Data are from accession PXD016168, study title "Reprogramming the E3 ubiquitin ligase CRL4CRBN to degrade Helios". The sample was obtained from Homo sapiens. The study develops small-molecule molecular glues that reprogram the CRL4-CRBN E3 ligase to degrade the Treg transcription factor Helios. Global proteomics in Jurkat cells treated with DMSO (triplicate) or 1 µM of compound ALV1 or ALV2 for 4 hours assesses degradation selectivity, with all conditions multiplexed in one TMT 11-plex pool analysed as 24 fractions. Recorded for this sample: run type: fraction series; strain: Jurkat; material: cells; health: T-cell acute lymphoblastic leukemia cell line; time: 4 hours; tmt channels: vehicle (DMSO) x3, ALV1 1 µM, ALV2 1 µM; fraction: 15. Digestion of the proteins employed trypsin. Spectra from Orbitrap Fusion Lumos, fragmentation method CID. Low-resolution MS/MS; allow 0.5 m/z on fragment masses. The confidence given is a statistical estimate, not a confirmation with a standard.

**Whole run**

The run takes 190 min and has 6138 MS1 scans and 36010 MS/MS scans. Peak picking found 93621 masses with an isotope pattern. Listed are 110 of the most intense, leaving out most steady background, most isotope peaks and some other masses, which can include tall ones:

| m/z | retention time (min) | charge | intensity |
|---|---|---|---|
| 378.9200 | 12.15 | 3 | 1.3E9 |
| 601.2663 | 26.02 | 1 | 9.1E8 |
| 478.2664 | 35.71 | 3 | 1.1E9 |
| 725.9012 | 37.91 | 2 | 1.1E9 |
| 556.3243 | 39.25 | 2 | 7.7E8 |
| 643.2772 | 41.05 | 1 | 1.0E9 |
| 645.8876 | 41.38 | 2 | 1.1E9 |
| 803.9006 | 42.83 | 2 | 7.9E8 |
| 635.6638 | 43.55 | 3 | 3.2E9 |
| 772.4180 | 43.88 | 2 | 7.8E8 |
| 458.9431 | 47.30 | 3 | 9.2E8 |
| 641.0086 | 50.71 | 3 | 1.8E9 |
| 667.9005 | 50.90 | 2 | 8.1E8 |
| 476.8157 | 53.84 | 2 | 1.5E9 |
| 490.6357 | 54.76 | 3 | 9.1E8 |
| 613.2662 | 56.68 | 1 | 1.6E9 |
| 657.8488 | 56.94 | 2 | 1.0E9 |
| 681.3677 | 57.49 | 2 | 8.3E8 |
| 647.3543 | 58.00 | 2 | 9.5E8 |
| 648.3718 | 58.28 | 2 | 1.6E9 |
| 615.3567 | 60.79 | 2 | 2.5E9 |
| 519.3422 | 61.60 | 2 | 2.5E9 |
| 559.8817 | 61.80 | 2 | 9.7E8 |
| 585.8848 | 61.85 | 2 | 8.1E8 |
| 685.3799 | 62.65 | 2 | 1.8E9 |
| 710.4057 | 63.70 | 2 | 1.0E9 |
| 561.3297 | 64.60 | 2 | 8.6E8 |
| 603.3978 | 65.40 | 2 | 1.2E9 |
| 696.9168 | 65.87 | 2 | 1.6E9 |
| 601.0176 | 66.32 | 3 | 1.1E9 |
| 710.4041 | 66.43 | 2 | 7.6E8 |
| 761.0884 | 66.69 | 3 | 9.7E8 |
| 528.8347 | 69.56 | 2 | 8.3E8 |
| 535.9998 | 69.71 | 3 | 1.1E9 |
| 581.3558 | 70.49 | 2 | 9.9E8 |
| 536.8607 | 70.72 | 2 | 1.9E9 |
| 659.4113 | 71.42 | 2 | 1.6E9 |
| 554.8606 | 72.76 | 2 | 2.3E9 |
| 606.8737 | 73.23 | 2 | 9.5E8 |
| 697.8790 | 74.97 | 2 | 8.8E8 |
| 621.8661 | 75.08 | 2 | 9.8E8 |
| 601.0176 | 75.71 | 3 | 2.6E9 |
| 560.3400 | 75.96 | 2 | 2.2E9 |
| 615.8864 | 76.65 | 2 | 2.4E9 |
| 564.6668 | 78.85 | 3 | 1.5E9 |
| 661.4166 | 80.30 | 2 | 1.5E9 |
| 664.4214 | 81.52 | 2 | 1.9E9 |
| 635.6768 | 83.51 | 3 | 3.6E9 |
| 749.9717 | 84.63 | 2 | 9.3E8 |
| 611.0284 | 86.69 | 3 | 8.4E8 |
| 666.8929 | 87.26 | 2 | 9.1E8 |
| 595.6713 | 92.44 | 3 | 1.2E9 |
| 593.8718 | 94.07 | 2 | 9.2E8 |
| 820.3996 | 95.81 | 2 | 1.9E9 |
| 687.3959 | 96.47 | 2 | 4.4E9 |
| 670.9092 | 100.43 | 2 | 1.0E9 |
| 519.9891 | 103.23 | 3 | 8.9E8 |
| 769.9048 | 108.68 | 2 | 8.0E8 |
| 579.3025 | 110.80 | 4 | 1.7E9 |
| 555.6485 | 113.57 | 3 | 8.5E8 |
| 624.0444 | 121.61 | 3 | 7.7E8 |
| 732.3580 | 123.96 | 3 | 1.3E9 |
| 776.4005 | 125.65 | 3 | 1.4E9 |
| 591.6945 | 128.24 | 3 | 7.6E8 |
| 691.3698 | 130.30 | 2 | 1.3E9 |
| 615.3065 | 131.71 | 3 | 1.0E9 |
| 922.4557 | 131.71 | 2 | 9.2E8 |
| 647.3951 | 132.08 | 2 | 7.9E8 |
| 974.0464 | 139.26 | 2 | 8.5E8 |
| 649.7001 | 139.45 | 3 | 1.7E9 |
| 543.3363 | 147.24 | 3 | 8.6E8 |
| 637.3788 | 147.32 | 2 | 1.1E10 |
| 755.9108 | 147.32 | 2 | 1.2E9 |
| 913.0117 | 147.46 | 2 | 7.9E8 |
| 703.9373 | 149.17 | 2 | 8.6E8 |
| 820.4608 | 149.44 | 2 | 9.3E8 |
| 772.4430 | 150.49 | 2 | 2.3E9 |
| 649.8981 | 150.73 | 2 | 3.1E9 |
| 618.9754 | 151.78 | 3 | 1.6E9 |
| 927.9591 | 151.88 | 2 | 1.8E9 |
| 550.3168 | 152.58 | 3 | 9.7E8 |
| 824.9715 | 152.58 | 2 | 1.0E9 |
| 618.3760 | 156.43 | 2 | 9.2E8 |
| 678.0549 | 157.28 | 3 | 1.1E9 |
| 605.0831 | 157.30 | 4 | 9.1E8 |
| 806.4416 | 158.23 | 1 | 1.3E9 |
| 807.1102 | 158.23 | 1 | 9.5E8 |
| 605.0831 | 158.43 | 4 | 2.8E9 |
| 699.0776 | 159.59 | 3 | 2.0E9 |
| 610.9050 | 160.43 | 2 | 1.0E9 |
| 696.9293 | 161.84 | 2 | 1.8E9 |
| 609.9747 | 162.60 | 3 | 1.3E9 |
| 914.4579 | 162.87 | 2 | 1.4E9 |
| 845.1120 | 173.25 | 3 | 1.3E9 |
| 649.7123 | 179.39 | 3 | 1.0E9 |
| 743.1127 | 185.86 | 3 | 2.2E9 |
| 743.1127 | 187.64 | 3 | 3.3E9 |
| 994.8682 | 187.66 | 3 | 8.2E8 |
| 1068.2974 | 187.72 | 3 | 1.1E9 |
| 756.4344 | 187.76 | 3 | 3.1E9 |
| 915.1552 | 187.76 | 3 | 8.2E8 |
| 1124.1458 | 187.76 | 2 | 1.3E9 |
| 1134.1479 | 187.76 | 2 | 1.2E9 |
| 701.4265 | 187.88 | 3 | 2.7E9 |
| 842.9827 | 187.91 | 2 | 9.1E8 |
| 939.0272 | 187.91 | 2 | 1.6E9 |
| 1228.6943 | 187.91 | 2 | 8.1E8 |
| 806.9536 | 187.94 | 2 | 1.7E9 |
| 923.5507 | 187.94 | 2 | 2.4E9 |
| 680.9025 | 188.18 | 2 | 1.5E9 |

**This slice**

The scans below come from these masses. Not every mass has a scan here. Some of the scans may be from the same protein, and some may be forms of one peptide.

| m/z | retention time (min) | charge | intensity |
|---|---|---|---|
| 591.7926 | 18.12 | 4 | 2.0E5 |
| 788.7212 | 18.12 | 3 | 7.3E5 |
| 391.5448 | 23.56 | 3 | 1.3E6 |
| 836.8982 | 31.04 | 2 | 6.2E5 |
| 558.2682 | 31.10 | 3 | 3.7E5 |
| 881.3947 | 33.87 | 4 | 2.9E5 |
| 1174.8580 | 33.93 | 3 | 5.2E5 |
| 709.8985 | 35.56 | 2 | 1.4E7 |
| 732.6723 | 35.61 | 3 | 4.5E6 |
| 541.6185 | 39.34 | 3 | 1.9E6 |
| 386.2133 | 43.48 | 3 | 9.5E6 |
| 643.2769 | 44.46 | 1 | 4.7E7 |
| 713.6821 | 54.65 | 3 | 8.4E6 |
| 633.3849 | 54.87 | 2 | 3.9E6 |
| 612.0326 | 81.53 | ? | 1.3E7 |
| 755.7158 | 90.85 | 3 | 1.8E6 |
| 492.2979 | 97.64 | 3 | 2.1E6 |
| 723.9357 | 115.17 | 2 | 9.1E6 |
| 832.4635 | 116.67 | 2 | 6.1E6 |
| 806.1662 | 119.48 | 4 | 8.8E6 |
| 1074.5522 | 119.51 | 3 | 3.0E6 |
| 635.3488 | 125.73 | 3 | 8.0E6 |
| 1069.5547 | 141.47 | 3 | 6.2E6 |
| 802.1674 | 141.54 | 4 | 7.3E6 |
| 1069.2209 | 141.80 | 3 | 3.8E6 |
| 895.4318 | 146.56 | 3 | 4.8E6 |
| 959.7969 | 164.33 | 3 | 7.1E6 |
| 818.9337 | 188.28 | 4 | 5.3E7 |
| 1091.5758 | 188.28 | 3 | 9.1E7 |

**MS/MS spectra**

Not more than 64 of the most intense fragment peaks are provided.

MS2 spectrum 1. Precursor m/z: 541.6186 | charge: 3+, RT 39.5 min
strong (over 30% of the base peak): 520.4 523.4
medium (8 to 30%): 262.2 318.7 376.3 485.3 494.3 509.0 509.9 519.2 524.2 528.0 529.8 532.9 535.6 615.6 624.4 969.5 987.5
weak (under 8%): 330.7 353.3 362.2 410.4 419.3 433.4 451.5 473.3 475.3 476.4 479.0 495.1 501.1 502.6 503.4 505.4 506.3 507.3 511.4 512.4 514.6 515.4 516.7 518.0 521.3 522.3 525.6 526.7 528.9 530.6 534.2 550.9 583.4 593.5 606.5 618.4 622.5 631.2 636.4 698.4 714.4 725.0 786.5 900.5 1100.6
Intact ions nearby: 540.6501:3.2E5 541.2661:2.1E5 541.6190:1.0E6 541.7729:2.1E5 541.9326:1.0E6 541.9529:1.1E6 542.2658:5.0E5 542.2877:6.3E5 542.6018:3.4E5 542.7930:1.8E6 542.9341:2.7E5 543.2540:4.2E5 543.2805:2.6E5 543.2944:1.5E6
Fragment annotation: no ion series assigned
Peptide call: unassigned

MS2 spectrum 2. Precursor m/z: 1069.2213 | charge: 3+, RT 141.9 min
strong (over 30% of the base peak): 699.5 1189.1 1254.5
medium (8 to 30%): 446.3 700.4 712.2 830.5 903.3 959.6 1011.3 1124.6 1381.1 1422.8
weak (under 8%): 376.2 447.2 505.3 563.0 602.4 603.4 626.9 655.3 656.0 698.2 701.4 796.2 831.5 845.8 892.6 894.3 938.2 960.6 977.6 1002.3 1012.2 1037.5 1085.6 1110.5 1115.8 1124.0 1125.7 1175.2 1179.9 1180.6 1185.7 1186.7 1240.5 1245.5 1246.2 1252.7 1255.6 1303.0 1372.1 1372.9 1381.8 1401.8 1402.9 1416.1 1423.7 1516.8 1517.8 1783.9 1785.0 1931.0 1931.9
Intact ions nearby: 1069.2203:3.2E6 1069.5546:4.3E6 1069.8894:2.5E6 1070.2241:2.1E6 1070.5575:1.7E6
Fragment annotation:
* 1254.5 = b22^2
* 699.5 = y4
* 1189.1 = b21^2
* 1381.1 = y24^2
* 700.4 = y4 M+1
* 1124.6 = b9
* 446.3 = b2
* 830.5 = y5
* 712.2 = b12^2
* 903.3 = b16^2
* 1011.3 = b18^2
* 959.6 = y6
* 1422.8 = b12
* 1423.7 = b12 M+1
* 831.5 = y5 M+1
* 845.8 = b15^2
* 1401.8 = y10
* 1783.9 = y14
* 602.4 = y3
* 960.6 = y6 M+1
* 655.3 = b11^2
* 1516.8 = y11
* 1124.0 = b20^2
* 1402.9 = y10 M+1
* 796.2 = b14^2
* 376.2 = y1
* 447.2 = b2 M+1
* 1185.7 = y8
* 626.9 = b10^2
* 1252.7 = b10
* 1517.8 = y11 M+1
* 1125.7 = b9 M+1
* 603.4 = y3 M+1
Peptide call: (+229.16)-TDPGTATNHQGLPAVDSEILEMPPEK(+229.16)
Confidence in the match: 99%
Protein: UBX domain-containing protein 7 (UBXN7, O94888)

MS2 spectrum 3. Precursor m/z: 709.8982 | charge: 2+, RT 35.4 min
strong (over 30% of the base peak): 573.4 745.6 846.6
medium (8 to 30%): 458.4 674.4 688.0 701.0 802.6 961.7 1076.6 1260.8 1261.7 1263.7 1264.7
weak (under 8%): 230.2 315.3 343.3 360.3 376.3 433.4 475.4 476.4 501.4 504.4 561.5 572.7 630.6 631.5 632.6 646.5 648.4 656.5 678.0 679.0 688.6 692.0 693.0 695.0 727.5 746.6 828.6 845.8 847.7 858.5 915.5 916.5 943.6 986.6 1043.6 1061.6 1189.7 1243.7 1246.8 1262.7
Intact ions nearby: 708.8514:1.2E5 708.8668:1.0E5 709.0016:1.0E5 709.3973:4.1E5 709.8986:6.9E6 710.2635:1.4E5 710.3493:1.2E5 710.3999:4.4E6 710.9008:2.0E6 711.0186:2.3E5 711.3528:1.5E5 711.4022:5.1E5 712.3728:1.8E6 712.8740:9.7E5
Fragment annotation:
* 573.4 = b3
* 846.6 = y7
* 745.6 = y6
* 458.4 = b2
* 961.7 = y8
* 674.4 = b4
* 701.0 = p-H2O^2
* 1076.6 = y9
* 433.4 = y2
* 630.6 = y5-H2O
* 648.4 = y5
* 561.5 = y4
* 343.3 = b1
* 986.6 = b8
* 828.6 = y7-H2O
* 376.3 = y1
* 943.6 = y8-H2O
* 858.5 = b6
* 504.4 = y3
* 1043.6 = b9
* 315.3 = a1
* 847.7 = y7 M+1
* 727.5 = y6-H2O
* 915.5 = b7
* 656.5 = b4-H2O
* 916.5 = b7 M+1
* 746.6 = y6 M+1
Peptide call: (+229.16)-LDDTPSGAGK(+229.16)
Confidence in the match: 99%
Protein: Chromobox protein homolog 8 (CBX8, Q9HC52)

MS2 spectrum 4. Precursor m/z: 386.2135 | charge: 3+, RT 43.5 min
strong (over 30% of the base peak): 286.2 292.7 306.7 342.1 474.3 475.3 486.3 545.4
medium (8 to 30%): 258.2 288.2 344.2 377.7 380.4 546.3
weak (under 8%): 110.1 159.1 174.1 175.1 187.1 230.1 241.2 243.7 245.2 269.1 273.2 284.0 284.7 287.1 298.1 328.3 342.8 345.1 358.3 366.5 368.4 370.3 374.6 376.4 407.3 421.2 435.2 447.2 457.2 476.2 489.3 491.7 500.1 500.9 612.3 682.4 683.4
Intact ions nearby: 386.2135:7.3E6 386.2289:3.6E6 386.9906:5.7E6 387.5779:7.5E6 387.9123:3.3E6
Fragment annotation:
* 545.4 = y4
* 306.7 = b3^2
* 475.3 = b2
* 474.3 = y3
* 342.1 = b4^2 or y5^2
* 380.4 = p-H2O^3
* 344.2 = b1
* 546.3 = y4 M+1
* 288.2 = y2
* 435.2 = b5^2
* 612.3 = b3
* 476.2 = b2 M+1
* 110.1 = immonium H
* 447.2 = a2
* 175.1 = y1
* 682.4 = y5
* 273.2 = y4^2
* 159.1 = immonium W
Peptide call: (+229.16)-NMHAWLR
Confidence in the match: 99%
Protein: Cyclin-G-associated kinase (GAK, O14976)

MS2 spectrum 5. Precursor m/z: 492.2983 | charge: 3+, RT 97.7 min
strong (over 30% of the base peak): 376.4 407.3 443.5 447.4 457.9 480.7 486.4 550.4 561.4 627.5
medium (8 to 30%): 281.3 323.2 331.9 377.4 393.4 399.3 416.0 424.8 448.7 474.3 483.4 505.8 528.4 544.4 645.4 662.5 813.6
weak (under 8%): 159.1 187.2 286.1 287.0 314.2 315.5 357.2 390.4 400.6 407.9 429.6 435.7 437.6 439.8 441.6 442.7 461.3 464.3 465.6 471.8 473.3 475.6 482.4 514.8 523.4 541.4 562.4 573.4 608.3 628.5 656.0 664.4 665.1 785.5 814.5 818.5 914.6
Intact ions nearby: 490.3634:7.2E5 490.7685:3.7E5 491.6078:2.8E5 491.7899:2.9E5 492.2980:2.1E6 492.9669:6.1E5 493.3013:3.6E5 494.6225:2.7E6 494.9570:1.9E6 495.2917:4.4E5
Fragment annotation:
* 550.4 = b8^2
* 486.4 = p-H2O^3
* 447.4 = y2
* 457.9 = b6^2
* 376.4 = y1
* 627.5 = b4
* 561.4 = y3
* 407.3 = b5^2
* 331.9 = y4^2
* 662.5 = y4
* 474.3 = y6^2
* 416.0 = y5-H2O^2
* 813.6 = b5
* 424.8 = y5^2
* 645.4 = y4-NH3
* 505.8 = b7-H2O^2
* 544.4 = y3-NH3
* 528.4 = b3
* 377.4 = y1 M+1
* 281.3 = y3^2
* 159.1 = immonium W
* 514.8 = b7^2
* 914.6 = b6
* 314.2 = b4^2
* 628.5 = b4 M+1
* 562.4 = y3 M+1
* 814.5 = b5 M+1
Peptide call: (+229.16)-GIQVWTNAK(+229.16)
Confidence in the match: 99%
Protein: Sorting nexin-4 (SNX4, O95219)

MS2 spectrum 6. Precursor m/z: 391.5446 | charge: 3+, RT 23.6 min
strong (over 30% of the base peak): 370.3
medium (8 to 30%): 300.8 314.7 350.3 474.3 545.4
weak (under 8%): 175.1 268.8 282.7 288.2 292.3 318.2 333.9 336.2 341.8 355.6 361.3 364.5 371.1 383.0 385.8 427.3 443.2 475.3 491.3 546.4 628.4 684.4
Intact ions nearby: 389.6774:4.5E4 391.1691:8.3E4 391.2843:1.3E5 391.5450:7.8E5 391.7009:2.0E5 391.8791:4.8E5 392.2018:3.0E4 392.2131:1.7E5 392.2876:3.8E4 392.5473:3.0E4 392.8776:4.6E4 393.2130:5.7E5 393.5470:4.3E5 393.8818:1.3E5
Against scan 4, the neutral mass is about 15.99 Da heavier. Shared peaks include that scan's y2, y3 and y4. Moved by the same mass, divided by the ion's charge: scan 4's b2 to 491.3, b3^2 to 314.7.
Fragment annotation:
* 314.7 = b3^2
* 474.3 = y3
* 545.4 = y4
* 350.3 = b4^2
* 385.8 = p-H2O^3
* 491.3 = b2
* 288.2 = y2
* 475.3 = y3 M+1
* 546.4 = y4 M+1
Peptide call: (+229.16)-NM(+15.99)HAWLR
Confidence in the match: 99%
Protein: Cyclin-G-associated kinase (GAK, O14976)

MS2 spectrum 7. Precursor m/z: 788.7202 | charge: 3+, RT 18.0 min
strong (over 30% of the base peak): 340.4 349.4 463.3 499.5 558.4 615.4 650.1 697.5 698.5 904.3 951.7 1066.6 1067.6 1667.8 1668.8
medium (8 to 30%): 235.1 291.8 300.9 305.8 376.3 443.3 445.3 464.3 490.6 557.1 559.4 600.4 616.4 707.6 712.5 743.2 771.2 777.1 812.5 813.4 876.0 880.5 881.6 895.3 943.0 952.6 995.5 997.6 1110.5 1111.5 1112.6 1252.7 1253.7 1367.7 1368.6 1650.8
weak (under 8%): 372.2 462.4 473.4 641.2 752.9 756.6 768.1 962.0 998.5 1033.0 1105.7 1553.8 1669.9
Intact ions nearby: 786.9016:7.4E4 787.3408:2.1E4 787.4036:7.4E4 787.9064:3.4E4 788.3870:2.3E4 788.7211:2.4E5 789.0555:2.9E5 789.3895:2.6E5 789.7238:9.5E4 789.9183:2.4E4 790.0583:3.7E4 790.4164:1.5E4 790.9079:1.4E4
Fragment annotation:
* 904.3 = y16^2
* 349.4 = y4^2
* 558.4 = b4
* 697.5 = y4
* 650.1 = y10^2
* 499.5 = y7^2
* 463.3 = y2
* 1667.8 = b16
* 1066.6 = b10
* 698.5 = y4 M+1
* 1067.6 = b10 M+1
* 951.7 = b18^2 or b9
* 615.4 = b5
* 559.4 = b4 M+1
* 300.9 = y3^2
* 1367.7 = b13
* 880.5 = b8
* 557.1 = y8^2
* 777.1 = b15^2
* 464.3 = y2 M+1
* 600.4 = y3
* 997.6 = y7
* 376.3 = y1
* 812.5 = y5
* 743.2 = y12^2
* 881.6 = b8 M+1
* 1112.6 = y8
* 616.4 = b5 M+1
* 707.6 = y11^2
* 1650.8 = b16-NH3
* 445.3 = y2-H2O
* 1252.7 = b12
* 443.3 = b3
* 712.5 = b6
* 1105.7 = b11-H2O
* 768.1 = b15-H2O^2
* 998.5 = y7 M+1
* 372.2 = b2
* 1033.0 = y19^2
Peptide call: (+229.16)-AAADGPPAADGEDGQDPHSK(+229.16)
Confidence in the match: 99%
Protein: Thioredoxin domain-containing protein 5 (TXNDC5, Q8NBS9)

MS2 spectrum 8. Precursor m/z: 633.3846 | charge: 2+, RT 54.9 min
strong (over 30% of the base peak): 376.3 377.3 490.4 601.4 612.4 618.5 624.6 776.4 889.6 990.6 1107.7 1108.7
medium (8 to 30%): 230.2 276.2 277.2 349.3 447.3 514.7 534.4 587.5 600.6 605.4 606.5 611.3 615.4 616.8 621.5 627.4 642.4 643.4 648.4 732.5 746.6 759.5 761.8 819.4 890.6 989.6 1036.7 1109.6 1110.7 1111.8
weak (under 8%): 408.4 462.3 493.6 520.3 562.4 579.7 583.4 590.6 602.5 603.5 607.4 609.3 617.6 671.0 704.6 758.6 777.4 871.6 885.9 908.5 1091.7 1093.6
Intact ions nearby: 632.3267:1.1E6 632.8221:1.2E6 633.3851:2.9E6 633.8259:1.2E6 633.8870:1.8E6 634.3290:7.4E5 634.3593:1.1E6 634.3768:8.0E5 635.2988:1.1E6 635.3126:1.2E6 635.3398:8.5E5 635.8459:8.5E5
Fragment annotation:
* 624.6 = p-H2O^2
* 889.6 = y6
* 601.4 = b3-NH3
* 376.3 = y1
* 490.4 = b2
* 618.5 = b3
* 776.4 = y5
* 648.4 = y4
* 890.6 = b6
* 534.4 = y3
* 447.3 = y2
* 732.5 = b4
* 819.4 = b5
* 759.5 = y5-NH3
* 349.3 = a1
* 462.3 = a2
* 758.6 = y5-H2O
* 590.6 = a3
* 704.6 = a4
* 602.5 = b3-NH3 M+1
* 871.6 = y6-H2O
* 777.4 = y5 M+1
Peptide call: (+229.16)-FLQNSAK(+229.16)
Confidence in the match: 99%
Protein: Little elongation complex subunit 2 (ICE2, Q659A1)

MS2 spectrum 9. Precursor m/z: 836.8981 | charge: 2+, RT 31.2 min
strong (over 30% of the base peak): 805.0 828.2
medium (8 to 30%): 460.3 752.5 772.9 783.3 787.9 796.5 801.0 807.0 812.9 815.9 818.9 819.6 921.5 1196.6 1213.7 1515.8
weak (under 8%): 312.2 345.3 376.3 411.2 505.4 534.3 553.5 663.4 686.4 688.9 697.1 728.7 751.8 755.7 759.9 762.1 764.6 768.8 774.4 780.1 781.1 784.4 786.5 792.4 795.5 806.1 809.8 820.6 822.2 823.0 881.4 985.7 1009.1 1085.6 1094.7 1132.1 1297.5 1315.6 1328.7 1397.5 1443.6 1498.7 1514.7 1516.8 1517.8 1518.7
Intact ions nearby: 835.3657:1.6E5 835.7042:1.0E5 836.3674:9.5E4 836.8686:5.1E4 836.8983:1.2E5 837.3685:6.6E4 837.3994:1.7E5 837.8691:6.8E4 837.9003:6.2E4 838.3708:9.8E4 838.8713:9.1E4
Fragment annotation:
* 828.2 = p-H2O^2
* 460.3 = b2
* 1213.7 = y8
* 1196.6 = y8-NH3
* 752.5 = y4
* 921.5 = b6
* 1297.5 = b9
* 792.4 = b5
* 376.3 = y1
* 881.4 = y5
* 1085.6 = y7
* 345.3 = b1
* 1328.7 = y9
* 774.4 = b5-H2O
* 505.4 = y2
Peptide call: (+229.16)-DDQGFESC(+57.02)EK(+229.16)
Confidence in the match: 99%
Protein: Little elongation complex subunit 2 (ICE2, Q659A1)

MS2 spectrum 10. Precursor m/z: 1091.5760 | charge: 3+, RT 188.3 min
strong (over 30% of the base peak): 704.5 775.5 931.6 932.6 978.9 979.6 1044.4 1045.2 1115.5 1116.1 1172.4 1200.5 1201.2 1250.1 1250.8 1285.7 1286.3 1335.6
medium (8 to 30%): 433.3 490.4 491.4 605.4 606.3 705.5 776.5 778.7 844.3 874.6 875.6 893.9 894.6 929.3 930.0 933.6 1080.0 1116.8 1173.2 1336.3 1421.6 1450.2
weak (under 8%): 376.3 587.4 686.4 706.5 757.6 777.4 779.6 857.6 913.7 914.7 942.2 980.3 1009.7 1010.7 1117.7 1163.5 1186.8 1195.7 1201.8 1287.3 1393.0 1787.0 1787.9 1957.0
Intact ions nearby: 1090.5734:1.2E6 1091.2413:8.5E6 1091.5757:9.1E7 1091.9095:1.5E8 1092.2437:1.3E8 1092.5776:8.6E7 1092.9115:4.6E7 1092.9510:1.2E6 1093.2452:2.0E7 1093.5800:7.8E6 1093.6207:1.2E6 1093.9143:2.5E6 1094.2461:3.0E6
Fragment annotation:
* 1115.5 = b21^2
* 931.6 = y8
* 1250.1 = b24^2
* 1044.4 = b19^2
* 1200.5 = b23^2
* 775.5 = y6
* 978.9 = b18^2
* 704.5 = y5
* 932.6 = y8 M+1
* 605.4 = y4
* 929.3 = b17^2
* 874.6 = y7
* 490.4 = y3
* 893.9 = b16^2
* 776.5 = y6 M+1
* 705.5 = y5 M+1
* 875.6 = y7 M+1
* 778.7 = b14^2
* 491.4 = y3 M+1
* 606.3 = y4 M+1
* 1080.0 = b20^2
* 433.3 = y2
* 844.3 = b15^2
* 913.7 = y8-H2O
* 686.4 = y5-H2O
* 376.3 = y1
* 757.6 = y6-H2O
* 914.7 = y8-H2O M+1
* 1009.7 = b9
* 1195.7 = b11
* 1186.8 = y11
* 587.4 = y4-H2O
* 857.6 = y7-NH3
Peptide call: (+229.16)-LPGEGAALADAC(+57.02)EAMVAVMAALGVAVDGGK(+229.16)
Confidence in the match: 90%
Protein: Phosphoribosylformylglycinamidine synthase (PFAS, O15067)

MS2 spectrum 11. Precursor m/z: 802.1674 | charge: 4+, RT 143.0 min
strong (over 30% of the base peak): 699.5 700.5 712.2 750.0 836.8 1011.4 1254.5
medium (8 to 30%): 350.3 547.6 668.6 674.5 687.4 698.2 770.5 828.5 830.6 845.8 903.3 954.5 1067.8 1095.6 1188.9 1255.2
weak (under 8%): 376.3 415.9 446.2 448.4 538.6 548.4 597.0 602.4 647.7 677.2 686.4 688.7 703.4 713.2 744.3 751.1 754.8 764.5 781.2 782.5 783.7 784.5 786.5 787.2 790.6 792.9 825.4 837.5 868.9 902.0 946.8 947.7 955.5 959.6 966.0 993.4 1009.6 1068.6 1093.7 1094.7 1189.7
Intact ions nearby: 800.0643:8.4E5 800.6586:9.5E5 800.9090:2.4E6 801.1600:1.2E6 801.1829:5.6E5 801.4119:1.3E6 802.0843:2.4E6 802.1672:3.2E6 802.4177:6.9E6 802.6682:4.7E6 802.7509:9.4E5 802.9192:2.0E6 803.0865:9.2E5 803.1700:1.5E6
The same neutral mass as scan 2, in a different charge state. The peaks in common include that scan's b16^2, b18^2, b21^2, b22^2, y1, y3, y4 and y5.
Fragment annotation:
* 712.2 = b12^2
* 699.5 = y4
* 1254.5 = b22^2
* 1011.4 = b18^2
* 700.5 = y4 M+1
* 845.8 = b15^2
* 350.3 = y4^2
* 1067.8 = b19^2
* 1188.9 = b21^2
* 830.6 = y5
* 903.3 = b16^2
* 602.4 = y3
* 376.3 = y1
* 446.2 = b2
Peptide call: (+229.16)-TDPGTATNHQGLPAVDSEILEMPPEK(+229.16)
Confidence in the match: 90%
Protein: UBX domain-containing protein 7 (UBXN7, O94888)

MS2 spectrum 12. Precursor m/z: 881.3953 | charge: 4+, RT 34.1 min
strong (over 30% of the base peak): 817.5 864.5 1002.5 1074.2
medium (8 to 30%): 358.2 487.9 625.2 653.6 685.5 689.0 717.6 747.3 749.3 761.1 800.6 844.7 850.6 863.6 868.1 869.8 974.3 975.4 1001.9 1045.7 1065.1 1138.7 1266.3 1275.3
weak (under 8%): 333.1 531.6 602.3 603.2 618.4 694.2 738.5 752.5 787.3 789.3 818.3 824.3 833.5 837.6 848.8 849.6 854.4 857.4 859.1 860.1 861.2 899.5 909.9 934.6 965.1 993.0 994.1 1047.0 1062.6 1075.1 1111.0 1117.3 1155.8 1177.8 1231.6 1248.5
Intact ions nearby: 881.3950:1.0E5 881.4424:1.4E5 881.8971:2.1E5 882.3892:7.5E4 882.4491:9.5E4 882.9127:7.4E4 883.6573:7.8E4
Fragment annotation:
* 1074.2 = y22^2
* 1001.9 = y20^2
* 487.9 = y10^2
* 761.1 = b14^2
* 689.0 = b12^2
* 653.6 = b11^2
* 974.3 = y10 or b18^2
* 1045.7 = y21^2
* 717.6 = b13^2
* 1275.3 = b24^2
* 358.2 = b1
* 1065.1 = y22-H2O^2
* 1266.3 = b24-H2O^2
* 1062.6 = b8
* 899.5 = b7
* 1177.8 = b9
* 333.1 = y3
* 1248.5 = b10
Peptide call: (+229.16)-QPGSTAQYDAGAGSPEAEPTDSDSPPSSSADASR
Confidence in the match: 90%
Protein: Cyclin-G-associated kinase (GAK, O14976)

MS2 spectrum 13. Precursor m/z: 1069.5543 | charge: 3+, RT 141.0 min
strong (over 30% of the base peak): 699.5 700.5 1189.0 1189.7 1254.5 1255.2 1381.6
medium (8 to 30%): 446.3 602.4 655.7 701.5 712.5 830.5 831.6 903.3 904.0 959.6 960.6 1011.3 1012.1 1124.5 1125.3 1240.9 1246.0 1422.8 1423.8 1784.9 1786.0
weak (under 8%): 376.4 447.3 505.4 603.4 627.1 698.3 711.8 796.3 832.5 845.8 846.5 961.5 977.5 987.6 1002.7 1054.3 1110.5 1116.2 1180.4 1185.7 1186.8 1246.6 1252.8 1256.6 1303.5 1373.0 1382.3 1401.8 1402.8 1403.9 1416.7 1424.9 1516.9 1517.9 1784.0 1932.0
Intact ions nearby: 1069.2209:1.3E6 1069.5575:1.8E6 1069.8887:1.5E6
Fragment annotation:
* 699.5 = y4
* 1254.5 = b22^2
* 700.5 = y4 M+1
* 1381.6 = y24^2
* 1189.0 = b21^2
* 446.3 = b2
* 1124.5 = b20^2
* 830.5 = y5
* 712.5 = b12^2
* 903.3 = b16^2
* 1011.3 = b18^2
* 959.6 = y6
* 1246.0 = b22-H2O^2 or b22-NH3^2
* 602.4 = y3
* 960.6 = y6 M+1
* 447.3 = b2 M+1
* 376.4 = y1
* 796.3 = b14^2
* 1401.8 = y10
* 1185.7 = y8
* 603.4 = y3 M+1
* 1516.9 = y11
* 1784.0 = y14
* 977.5 = y16^2
* 505.4 = y2
Peptide call: (+229.16)-TDPGTATN(+0.98)HQGLPAVDSEILEMPPEK(+229.16)
Confidence in the match: 35%
Competing matches: (+229.16)-TDPGTATNHQGLPAVDSEILEMPPEK(+229.16) as its M+1 isotope 30%; (+229.16)-TDPGTATNHQ(+0.98)GLPAVDSEILEMPPEK(+229.16) 20%
Either deamidation, or the instrument picked a heavier isotope.
Protein: UBX domain-containing protein 7 (UBXN7, O94888)

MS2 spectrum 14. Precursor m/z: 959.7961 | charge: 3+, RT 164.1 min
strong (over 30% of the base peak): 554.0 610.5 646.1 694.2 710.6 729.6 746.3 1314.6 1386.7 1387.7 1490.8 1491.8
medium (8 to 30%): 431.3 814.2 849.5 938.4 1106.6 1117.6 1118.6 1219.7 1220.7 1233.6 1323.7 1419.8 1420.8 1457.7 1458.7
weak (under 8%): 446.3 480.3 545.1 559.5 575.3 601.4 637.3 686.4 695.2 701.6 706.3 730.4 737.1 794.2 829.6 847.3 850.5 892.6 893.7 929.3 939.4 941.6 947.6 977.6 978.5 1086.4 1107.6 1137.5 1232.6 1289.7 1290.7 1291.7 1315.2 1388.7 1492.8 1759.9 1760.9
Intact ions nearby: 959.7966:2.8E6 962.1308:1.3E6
Fragment annotation: no ion series assigned
Peptide call: unknown

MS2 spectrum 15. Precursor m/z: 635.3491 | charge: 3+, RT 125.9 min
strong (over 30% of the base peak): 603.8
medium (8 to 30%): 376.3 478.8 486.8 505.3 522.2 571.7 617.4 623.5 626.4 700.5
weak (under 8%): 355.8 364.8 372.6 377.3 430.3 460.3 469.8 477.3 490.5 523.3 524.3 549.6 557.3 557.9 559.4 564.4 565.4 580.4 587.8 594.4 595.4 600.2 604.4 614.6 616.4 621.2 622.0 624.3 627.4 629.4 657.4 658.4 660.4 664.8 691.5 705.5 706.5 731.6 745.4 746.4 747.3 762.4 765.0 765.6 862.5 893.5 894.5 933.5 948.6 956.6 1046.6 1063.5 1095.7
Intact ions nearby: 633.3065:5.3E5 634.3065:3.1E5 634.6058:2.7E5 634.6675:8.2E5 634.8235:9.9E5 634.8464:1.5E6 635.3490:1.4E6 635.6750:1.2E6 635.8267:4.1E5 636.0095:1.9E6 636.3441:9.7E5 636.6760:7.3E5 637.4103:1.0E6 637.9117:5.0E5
Fragment annotation:
* 478.8 = b6^2
* 376.3 = y1
* 700.5 = b9^2 or a4
* 617.4 = y3-NH3
* 505.3 = y2
* 571.7 = b7^2
* 762.4 = y4
* 616.4 = y3-H2O
* 948.6 = y5
* 956.6 = b6
* 1063.5 = y6
Peptide call: (+229.16)-FLHTLDWQEEK(+229.16)
Confidence in the match: 99%
Protein: Cyclin-G-associated kinase (GAK, O14976)

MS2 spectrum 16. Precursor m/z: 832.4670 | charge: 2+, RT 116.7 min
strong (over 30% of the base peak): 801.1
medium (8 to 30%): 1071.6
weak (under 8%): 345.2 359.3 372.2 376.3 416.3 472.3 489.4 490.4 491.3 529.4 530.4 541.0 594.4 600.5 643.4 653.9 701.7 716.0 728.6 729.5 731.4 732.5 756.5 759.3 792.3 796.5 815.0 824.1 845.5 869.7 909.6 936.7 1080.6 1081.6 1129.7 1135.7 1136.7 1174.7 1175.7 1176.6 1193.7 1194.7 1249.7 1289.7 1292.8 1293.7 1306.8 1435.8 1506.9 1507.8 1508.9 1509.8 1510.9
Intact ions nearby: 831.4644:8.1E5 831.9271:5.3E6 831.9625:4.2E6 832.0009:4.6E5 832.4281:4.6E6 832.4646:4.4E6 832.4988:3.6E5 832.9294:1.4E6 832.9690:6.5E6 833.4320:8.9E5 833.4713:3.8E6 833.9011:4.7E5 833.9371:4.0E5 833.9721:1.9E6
Fragment annotation: no ion series assigned
Peptide call: no reliable match

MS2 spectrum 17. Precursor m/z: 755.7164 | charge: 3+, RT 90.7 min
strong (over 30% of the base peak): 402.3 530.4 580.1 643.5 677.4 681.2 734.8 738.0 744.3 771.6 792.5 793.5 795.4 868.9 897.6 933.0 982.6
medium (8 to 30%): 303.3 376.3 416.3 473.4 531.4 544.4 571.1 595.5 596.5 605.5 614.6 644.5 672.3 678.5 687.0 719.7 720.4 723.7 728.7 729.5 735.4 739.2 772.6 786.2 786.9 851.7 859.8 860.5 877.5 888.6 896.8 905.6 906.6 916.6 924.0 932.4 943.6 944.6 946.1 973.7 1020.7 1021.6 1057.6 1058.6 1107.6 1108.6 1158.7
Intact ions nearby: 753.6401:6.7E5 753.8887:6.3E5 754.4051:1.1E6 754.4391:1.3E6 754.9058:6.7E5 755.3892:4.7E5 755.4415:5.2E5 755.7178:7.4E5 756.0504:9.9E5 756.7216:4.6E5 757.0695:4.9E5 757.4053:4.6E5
Fragment annotation:
* 580.1 = b9^2
* 530.4 = y5
* 792.5 = y7
* 677.4 = y6
* 771.6 = b5
* 643.5 = b4
* 868.9 = b14^2
* 681.2 = b11^2
* 402.3 = y3
* 793.5 = y7 M+1
* 786.2 = b13-H2O^2
* 614.6 = b10-H2O^2
* 531.4 = y5 M+1
* 473.4 = y4
* 678.5 = y6 M+1
* 1107.6 = y10
* 772.6 = b5 M+1
* 303.3 = y2
* 544.4 = b3
* 943.6 = b7
* 905.6 = y8
* 1020.7 = y9
* 571.1 = b9-H2O^2
* 932.4 = b16^2
* 644.5 = b4 M+1
* 1057.6 = b8
* 416.3 = b2
* 719.7 = y13^2
* 1058.6 = b8 M+1
* 1158.7 = b9
Peptide call: (+229.16)-SVQVQGDNTSDLDFGAVQR
Confidence in the match: 99%
Protein: Phosphoribosylformylglycinamidine synthase (PFAS, O15067)

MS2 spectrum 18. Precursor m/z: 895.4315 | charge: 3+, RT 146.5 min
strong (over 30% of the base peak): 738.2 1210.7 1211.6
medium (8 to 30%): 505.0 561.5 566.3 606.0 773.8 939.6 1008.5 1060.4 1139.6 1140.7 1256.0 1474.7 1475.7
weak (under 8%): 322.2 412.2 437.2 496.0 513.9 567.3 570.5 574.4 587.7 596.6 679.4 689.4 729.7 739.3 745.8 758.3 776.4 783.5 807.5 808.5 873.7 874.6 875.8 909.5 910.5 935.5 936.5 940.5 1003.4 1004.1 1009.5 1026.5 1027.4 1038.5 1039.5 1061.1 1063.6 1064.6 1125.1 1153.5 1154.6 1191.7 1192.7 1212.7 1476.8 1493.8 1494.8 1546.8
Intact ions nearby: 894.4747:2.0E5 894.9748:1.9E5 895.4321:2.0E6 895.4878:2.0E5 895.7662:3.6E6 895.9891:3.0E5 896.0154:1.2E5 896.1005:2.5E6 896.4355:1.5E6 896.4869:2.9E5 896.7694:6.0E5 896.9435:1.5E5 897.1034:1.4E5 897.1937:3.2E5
Fragment annotation:
* 738.2 = y11^2
* 1210.7 = b9
* 1211.6 = b9 M+1
* 1475.7 = b11-H2O
* 1060.4 = b16^2
* 1474.7 = y11
* 773.8 = y12^2
* 606.0 = b9^2
* 1139.6 = b8
* 1008.5 = b7-H2O
* 1140.7 = b8 M+1
* 566.3 = y4
* 939.6 = b14^2 or b6
* 1256.0 = b19^2
* 322.2 = y2
* 1063.6 = y8
* 935.5 = y7
* 1026.5 = b7
* 437.2 = y3
* 679.4 = y5
* 1064.6 = y8 M+1
* 807.5 = y6
* 873.7 = y14^2
* 936.5 = y7 M+1
* 776.4 = b5
* 567.3 = y4 M+1
* 1027.4 = b7 M+1
* 1191.7 = y9
* 758.3 = b5-H2O
* 574.4 = b3
* 1493.8 = b11
Peptide call: (+229.16)-NTEDSYSLAPWQQQQIEDFR
Confidence in the match: 99%
Protein: Centrosomal protein of 85 kDa-like (CEP85L, Q5SZL2)

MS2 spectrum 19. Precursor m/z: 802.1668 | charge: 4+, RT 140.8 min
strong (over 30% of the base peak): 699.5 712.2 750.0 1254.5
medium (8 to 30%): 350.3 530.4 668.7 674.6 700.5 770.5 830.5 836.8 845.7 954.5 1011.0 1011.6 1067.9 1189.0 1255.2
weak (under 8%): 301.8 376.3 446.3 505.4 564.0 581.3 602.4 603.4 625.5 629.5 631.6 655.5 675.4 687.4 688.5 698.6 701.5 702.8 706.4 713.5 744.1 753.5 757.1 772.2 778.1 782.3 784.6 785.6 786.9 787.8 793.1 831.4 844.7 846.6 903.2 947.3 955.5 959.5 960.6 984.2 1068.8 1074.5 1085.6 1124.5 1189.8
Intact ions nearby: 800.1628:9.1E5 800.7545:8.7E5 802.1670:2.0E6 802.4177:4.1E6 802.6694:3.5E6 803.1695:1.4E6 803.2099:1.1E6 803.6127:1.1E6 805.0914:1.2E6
Same precursor as scan 11, but 2 min earlier. Recurring here: scan 11's b19^2, b21^2, b22^2, y1, y3, y4, y4^2 and y5.
Fragment annotation:
* 712.2 = b12^2
* 699.5 = y4
* 1254.5 = b22^2
* 700.5 = y4 M+1
* 836.8 = b15-H2O^2 or b15-NH3^2
* 350.3 = y4^2
* 1067.9 = b19^2
* 845.7 = b15^2
* 1189.0 = b21^2
* 1011.0 = b18^2
* 830.5 = y5
* 602.4 = y3
* 903.2 = b16^2
* 786.9 = b14-H2O^2
* 831.4 = y5 M+1
* 376.3 = y1
* 301.8 = y3^2
* 446.3 = b2
* 505.4 = y2
* 603.4 = y3 M+1
Peptide call: (+229.16)-TDPGTATNHQGLPAVDSEILEMPPEK(+229.16)
Confidence in the match: 99%
Protein: UBX domain-containing protein 7 (UBXN7, O94888)

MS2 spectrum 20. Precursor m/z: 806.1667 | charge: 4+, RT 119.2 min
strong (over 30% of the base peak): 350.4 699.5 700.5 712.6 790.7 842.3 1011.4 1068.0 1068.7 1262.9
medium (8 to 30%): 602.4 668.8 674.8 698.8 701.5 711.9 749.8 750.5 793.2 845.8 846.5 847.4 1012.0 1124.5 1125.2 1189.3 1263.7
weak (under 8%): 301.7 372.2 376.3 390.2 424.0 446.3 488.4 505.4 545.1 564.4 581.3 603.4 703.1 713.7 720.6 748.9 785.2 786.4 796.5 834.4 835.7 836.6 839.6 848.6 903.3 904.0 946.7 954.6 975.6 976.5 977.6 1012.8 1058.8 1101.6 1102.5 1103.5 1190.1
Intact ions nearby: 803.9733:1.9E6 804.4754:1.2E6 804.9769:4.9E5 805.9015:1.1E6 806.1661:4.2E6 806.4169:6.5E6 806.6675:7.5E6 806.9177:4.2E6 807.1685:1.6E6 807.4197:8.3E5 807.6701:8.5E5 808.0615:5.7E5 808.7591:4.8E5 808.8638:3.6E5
Against scan 2, this peptide measures about 16.00 Da heavier. The peaks in common include that scan's b2, b12^2, b15^2, b18^2, y1, y3 and y4. Moved by the same mass: that scan's y5 to 846.5, y6 to 975.6.
Fragment annotation:
* 699.5 = y4
* 350.4 = y4^2
* 1068.0 = b19^2
* 700.5 = y4 M+1
* 1011.4 = b18^2
* 845.8 = b15^2
* 711.9 = b12^2
* 846.5 = y5
* 602.4 = y3
* 847.4 = y5 M+1
* 603.4 = y3 M+1
* 424.0 = y5^2
* 975.6 = y6
* 376.3 = y1
* 446.3 = b2
* 505.4 = y2
* 301.7 = y3^2
* 946.7 = b17^2
Peptide call: (+229.16)-TDPGTATNHQGLPAVDSEILEM(+15.99)PPEK(+229.16)
Confidence in the match: 99%
Protein: UBX domain-containing protein 7 (UBXN7, O94888)

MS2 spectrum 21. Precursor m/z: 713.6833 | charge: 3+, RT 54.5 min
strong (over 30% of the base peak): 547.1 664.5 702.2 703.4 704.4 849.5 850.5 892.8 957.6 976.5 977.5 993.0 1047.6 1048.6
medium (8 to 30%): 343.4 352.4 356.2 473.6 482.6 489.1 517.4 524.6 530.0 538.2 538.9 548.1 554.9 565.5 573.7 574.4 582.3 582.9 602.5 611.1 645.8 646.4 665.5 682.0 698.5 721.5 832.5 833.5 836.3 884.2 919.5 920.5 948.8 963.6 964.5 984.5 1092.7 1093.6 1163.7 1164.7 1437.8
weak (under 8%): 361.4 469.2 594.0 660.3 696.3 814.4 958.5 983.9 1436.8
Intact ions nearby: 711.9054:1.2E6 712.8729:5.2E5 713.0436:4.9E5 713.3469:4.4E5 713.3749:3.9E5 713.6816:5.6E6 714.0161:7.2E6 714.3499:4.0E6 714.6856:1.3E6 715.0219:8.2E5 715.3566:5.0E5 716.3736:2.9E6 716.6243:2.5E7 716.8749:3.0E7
Fragment annotation: no ion series assigned
Peptide call: not identified

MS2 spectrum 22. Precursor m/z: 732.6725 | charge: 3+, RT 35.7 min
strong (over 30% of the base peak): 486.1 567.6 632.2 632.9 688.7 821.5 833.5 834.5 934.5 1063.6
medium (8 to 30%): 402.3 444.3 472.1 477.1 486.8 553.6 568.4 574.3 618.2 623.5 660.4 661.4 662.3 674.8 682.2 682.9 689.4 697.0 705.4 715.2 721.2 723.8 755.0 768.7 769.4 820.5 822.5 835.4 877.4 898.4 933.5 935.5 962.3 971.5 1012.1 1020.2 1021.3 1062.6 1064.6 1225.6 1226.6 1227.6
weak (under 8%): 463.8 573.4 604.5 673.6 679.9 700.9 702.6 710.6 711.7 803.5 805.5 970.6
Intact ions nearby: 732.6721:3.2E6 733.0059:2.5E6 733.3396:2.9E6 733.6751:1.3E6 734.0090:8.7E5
Fragment annotation:
* 632.2 = b8^2
* 934.5 = y15^2
* 834.5 = b5
* 688.7 = b9^2
* 898.4 = b13^2
* 820.5 = y7
* 682.2 = y11^2
* 877.4 = y14^2
* 835.4 = b5 M+1
* 933.5 = y8
* 1062.6 = y9
* 444.3 = b2
* 962.3 = b14^2
* 660.4 = y6
* 402.3 = y3
* 971.5 = b6
* 1225.6 = y10
* 705.4 = b4
* 623.5 = b8-H2O^2 or y15^3
* 573.4 = y5
* 604.5 = b3
* 679.9 = b9-H2O^2
Peptide call: (+229.16)-VDC(+57.02)TQ(+0.98)HYELC(+57.02)SGNQVR
Confidence in the match: 75%
Competing matches: (+229.16)-VDC(+57.02)TQHYELC(+57.02)SGN(+0.98)QVR 15%
The doubt is over which residue is modified.
Protein: Thioredoxin domain-containing protein 5 (TXNDC5, Q8NBS9)

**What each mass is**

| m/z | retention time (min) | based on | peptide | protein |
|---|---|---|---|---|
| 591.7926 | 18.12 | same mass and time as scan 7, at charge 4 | (+229.16)-AAADGPPAADGEDGQDPHSK(+229.16) | TXNDC5 |
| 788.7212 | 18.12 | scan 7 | (+229.16)-AAADGPPAADGEDGQDPHSK(+229.16) | TXNDC5 |
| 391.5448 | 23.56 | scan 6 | (+229.16)-NM(+15.99)HAWLR | GAK |
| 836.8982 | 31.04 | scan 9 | (+229.16)-DDQGFESC(+57.02)EK(+229.16) | ICE2 |
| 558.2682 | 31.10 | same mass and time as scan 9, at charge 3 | (+229.16)-DDQGFESC(+57.02)EK(+229.16) | ICE2 |
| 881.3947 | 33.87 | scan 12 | (+229.16)-QPGSTAQYDAGAGSPEAEPTDSDSPPSSSADASR | GAK |
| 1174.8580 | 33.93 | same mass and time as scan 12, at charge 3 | (+229.16)-QPGSTAQYDAGAGSPEAEPTDSDSPPSSSADASR | GAK |
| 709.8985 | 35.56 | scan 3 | (+229.16)-LDDTPSGAGK(+229.16) | CBX8 |
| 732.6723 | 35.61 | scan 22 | (+229.16)-VDC(+57.02)TQ(+0.98)HYELC(+57.02)SGNQVR (site uncertain) | TXNDC5 |
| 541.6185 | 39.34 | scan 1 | no label | - |
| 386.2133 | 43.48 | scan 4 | (+229.16)-NMHAWLR | GAK |
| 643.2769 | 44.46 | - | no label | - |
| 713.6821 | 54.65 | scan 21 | no label | - |
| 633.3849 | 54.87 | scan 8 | (+229.16)-FLQNSAK(+229.16) | ICE2 |
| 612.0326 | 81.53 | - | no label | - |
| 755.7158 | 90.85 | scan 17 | (+229.16)-SVQVQGDNTSDLDFGAVQR | PFAS |
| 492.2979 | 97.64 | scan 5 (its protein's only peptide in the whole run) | (+229.16)-GIQVWTNAK(+229.16) | SNX4 (rests on one peptide) |
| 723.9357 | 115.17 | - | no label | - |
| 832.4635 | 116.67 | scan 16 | no label | - |
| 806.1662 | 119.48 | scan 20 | (+229.16)-TDPGTATNHQGLPAVDSEILEM(+15.99)PPEK(+229.16) | UBXN7 |
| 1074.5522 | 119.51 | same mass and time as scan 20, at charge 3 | (+229.16)-TDPGTATNHQGLPAVDSEILEM(+15.99)PPEK(+229.16) | UBXN7 |
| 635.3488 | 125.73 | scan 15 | (+229.16)-FLHTLDWQEEK(+229.16) | GAK |
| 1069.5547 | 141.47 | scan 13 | (+229.16)-TDPGTATN(+0.98)HQGLPAVDSEILEMPPEK(+229.16) (uncertain) | UBXN7 |
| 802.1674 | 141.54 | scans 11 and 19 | (+229.16)-TDPGTATNHQGLPAVDSEILEMPPEK(+229.16) | UBXN7 |
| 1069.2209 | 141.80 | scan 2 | (+229.16)-TDPGTATNHQGLPAVDSEILEMPPEK(+229.16) | UBXN7 |
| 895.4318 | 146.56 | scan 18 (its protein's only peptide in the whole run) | (+229.16)-NTEDSYSLAPWQQQQIEDFR | CEP85L (rests on one peptide) |
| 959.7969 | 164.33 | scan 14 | no label | - |
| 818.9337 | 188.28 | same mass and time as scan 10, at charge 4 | (+229.16)-LPGEGAALADAC(+57.02)EAMVAVMAALGVAVDGGK(+229.16) | PFAS |
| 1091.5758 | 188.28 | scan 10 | (+229.16)-LPGEGAALADAC(+57.02)EAMVAVMAALGVAVDGGK(+229.16) | PFAS |

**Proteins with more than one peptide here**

- Scans 4, 6, 12 and 15: 3 peptides of Cyclin-G-associated kinase (GAK, O14976). These scans cover residues 491-497 and 757-801 of its 1311 residues.
- Scans 7 and 22: 2 peptides of Thioredoxin domain-containing protein 5 (TXNDC5, Q8NBS9). These scans cover residues 44-63 and 245-260 of its 432 residues.
- Scans 8 and 9: 2 peptides of Little elongation complex subunit 2 (ICE2, Q659A1). These scans cover residues 152-158 and 485-494 of its 982 residues.
- Scans 10 and 17: 2 peptides of Phosphoribosylformylglycinamidine synthase (PFAS, O15067). These scans cover residues 468-486 and 774-803 of its 1338 residues.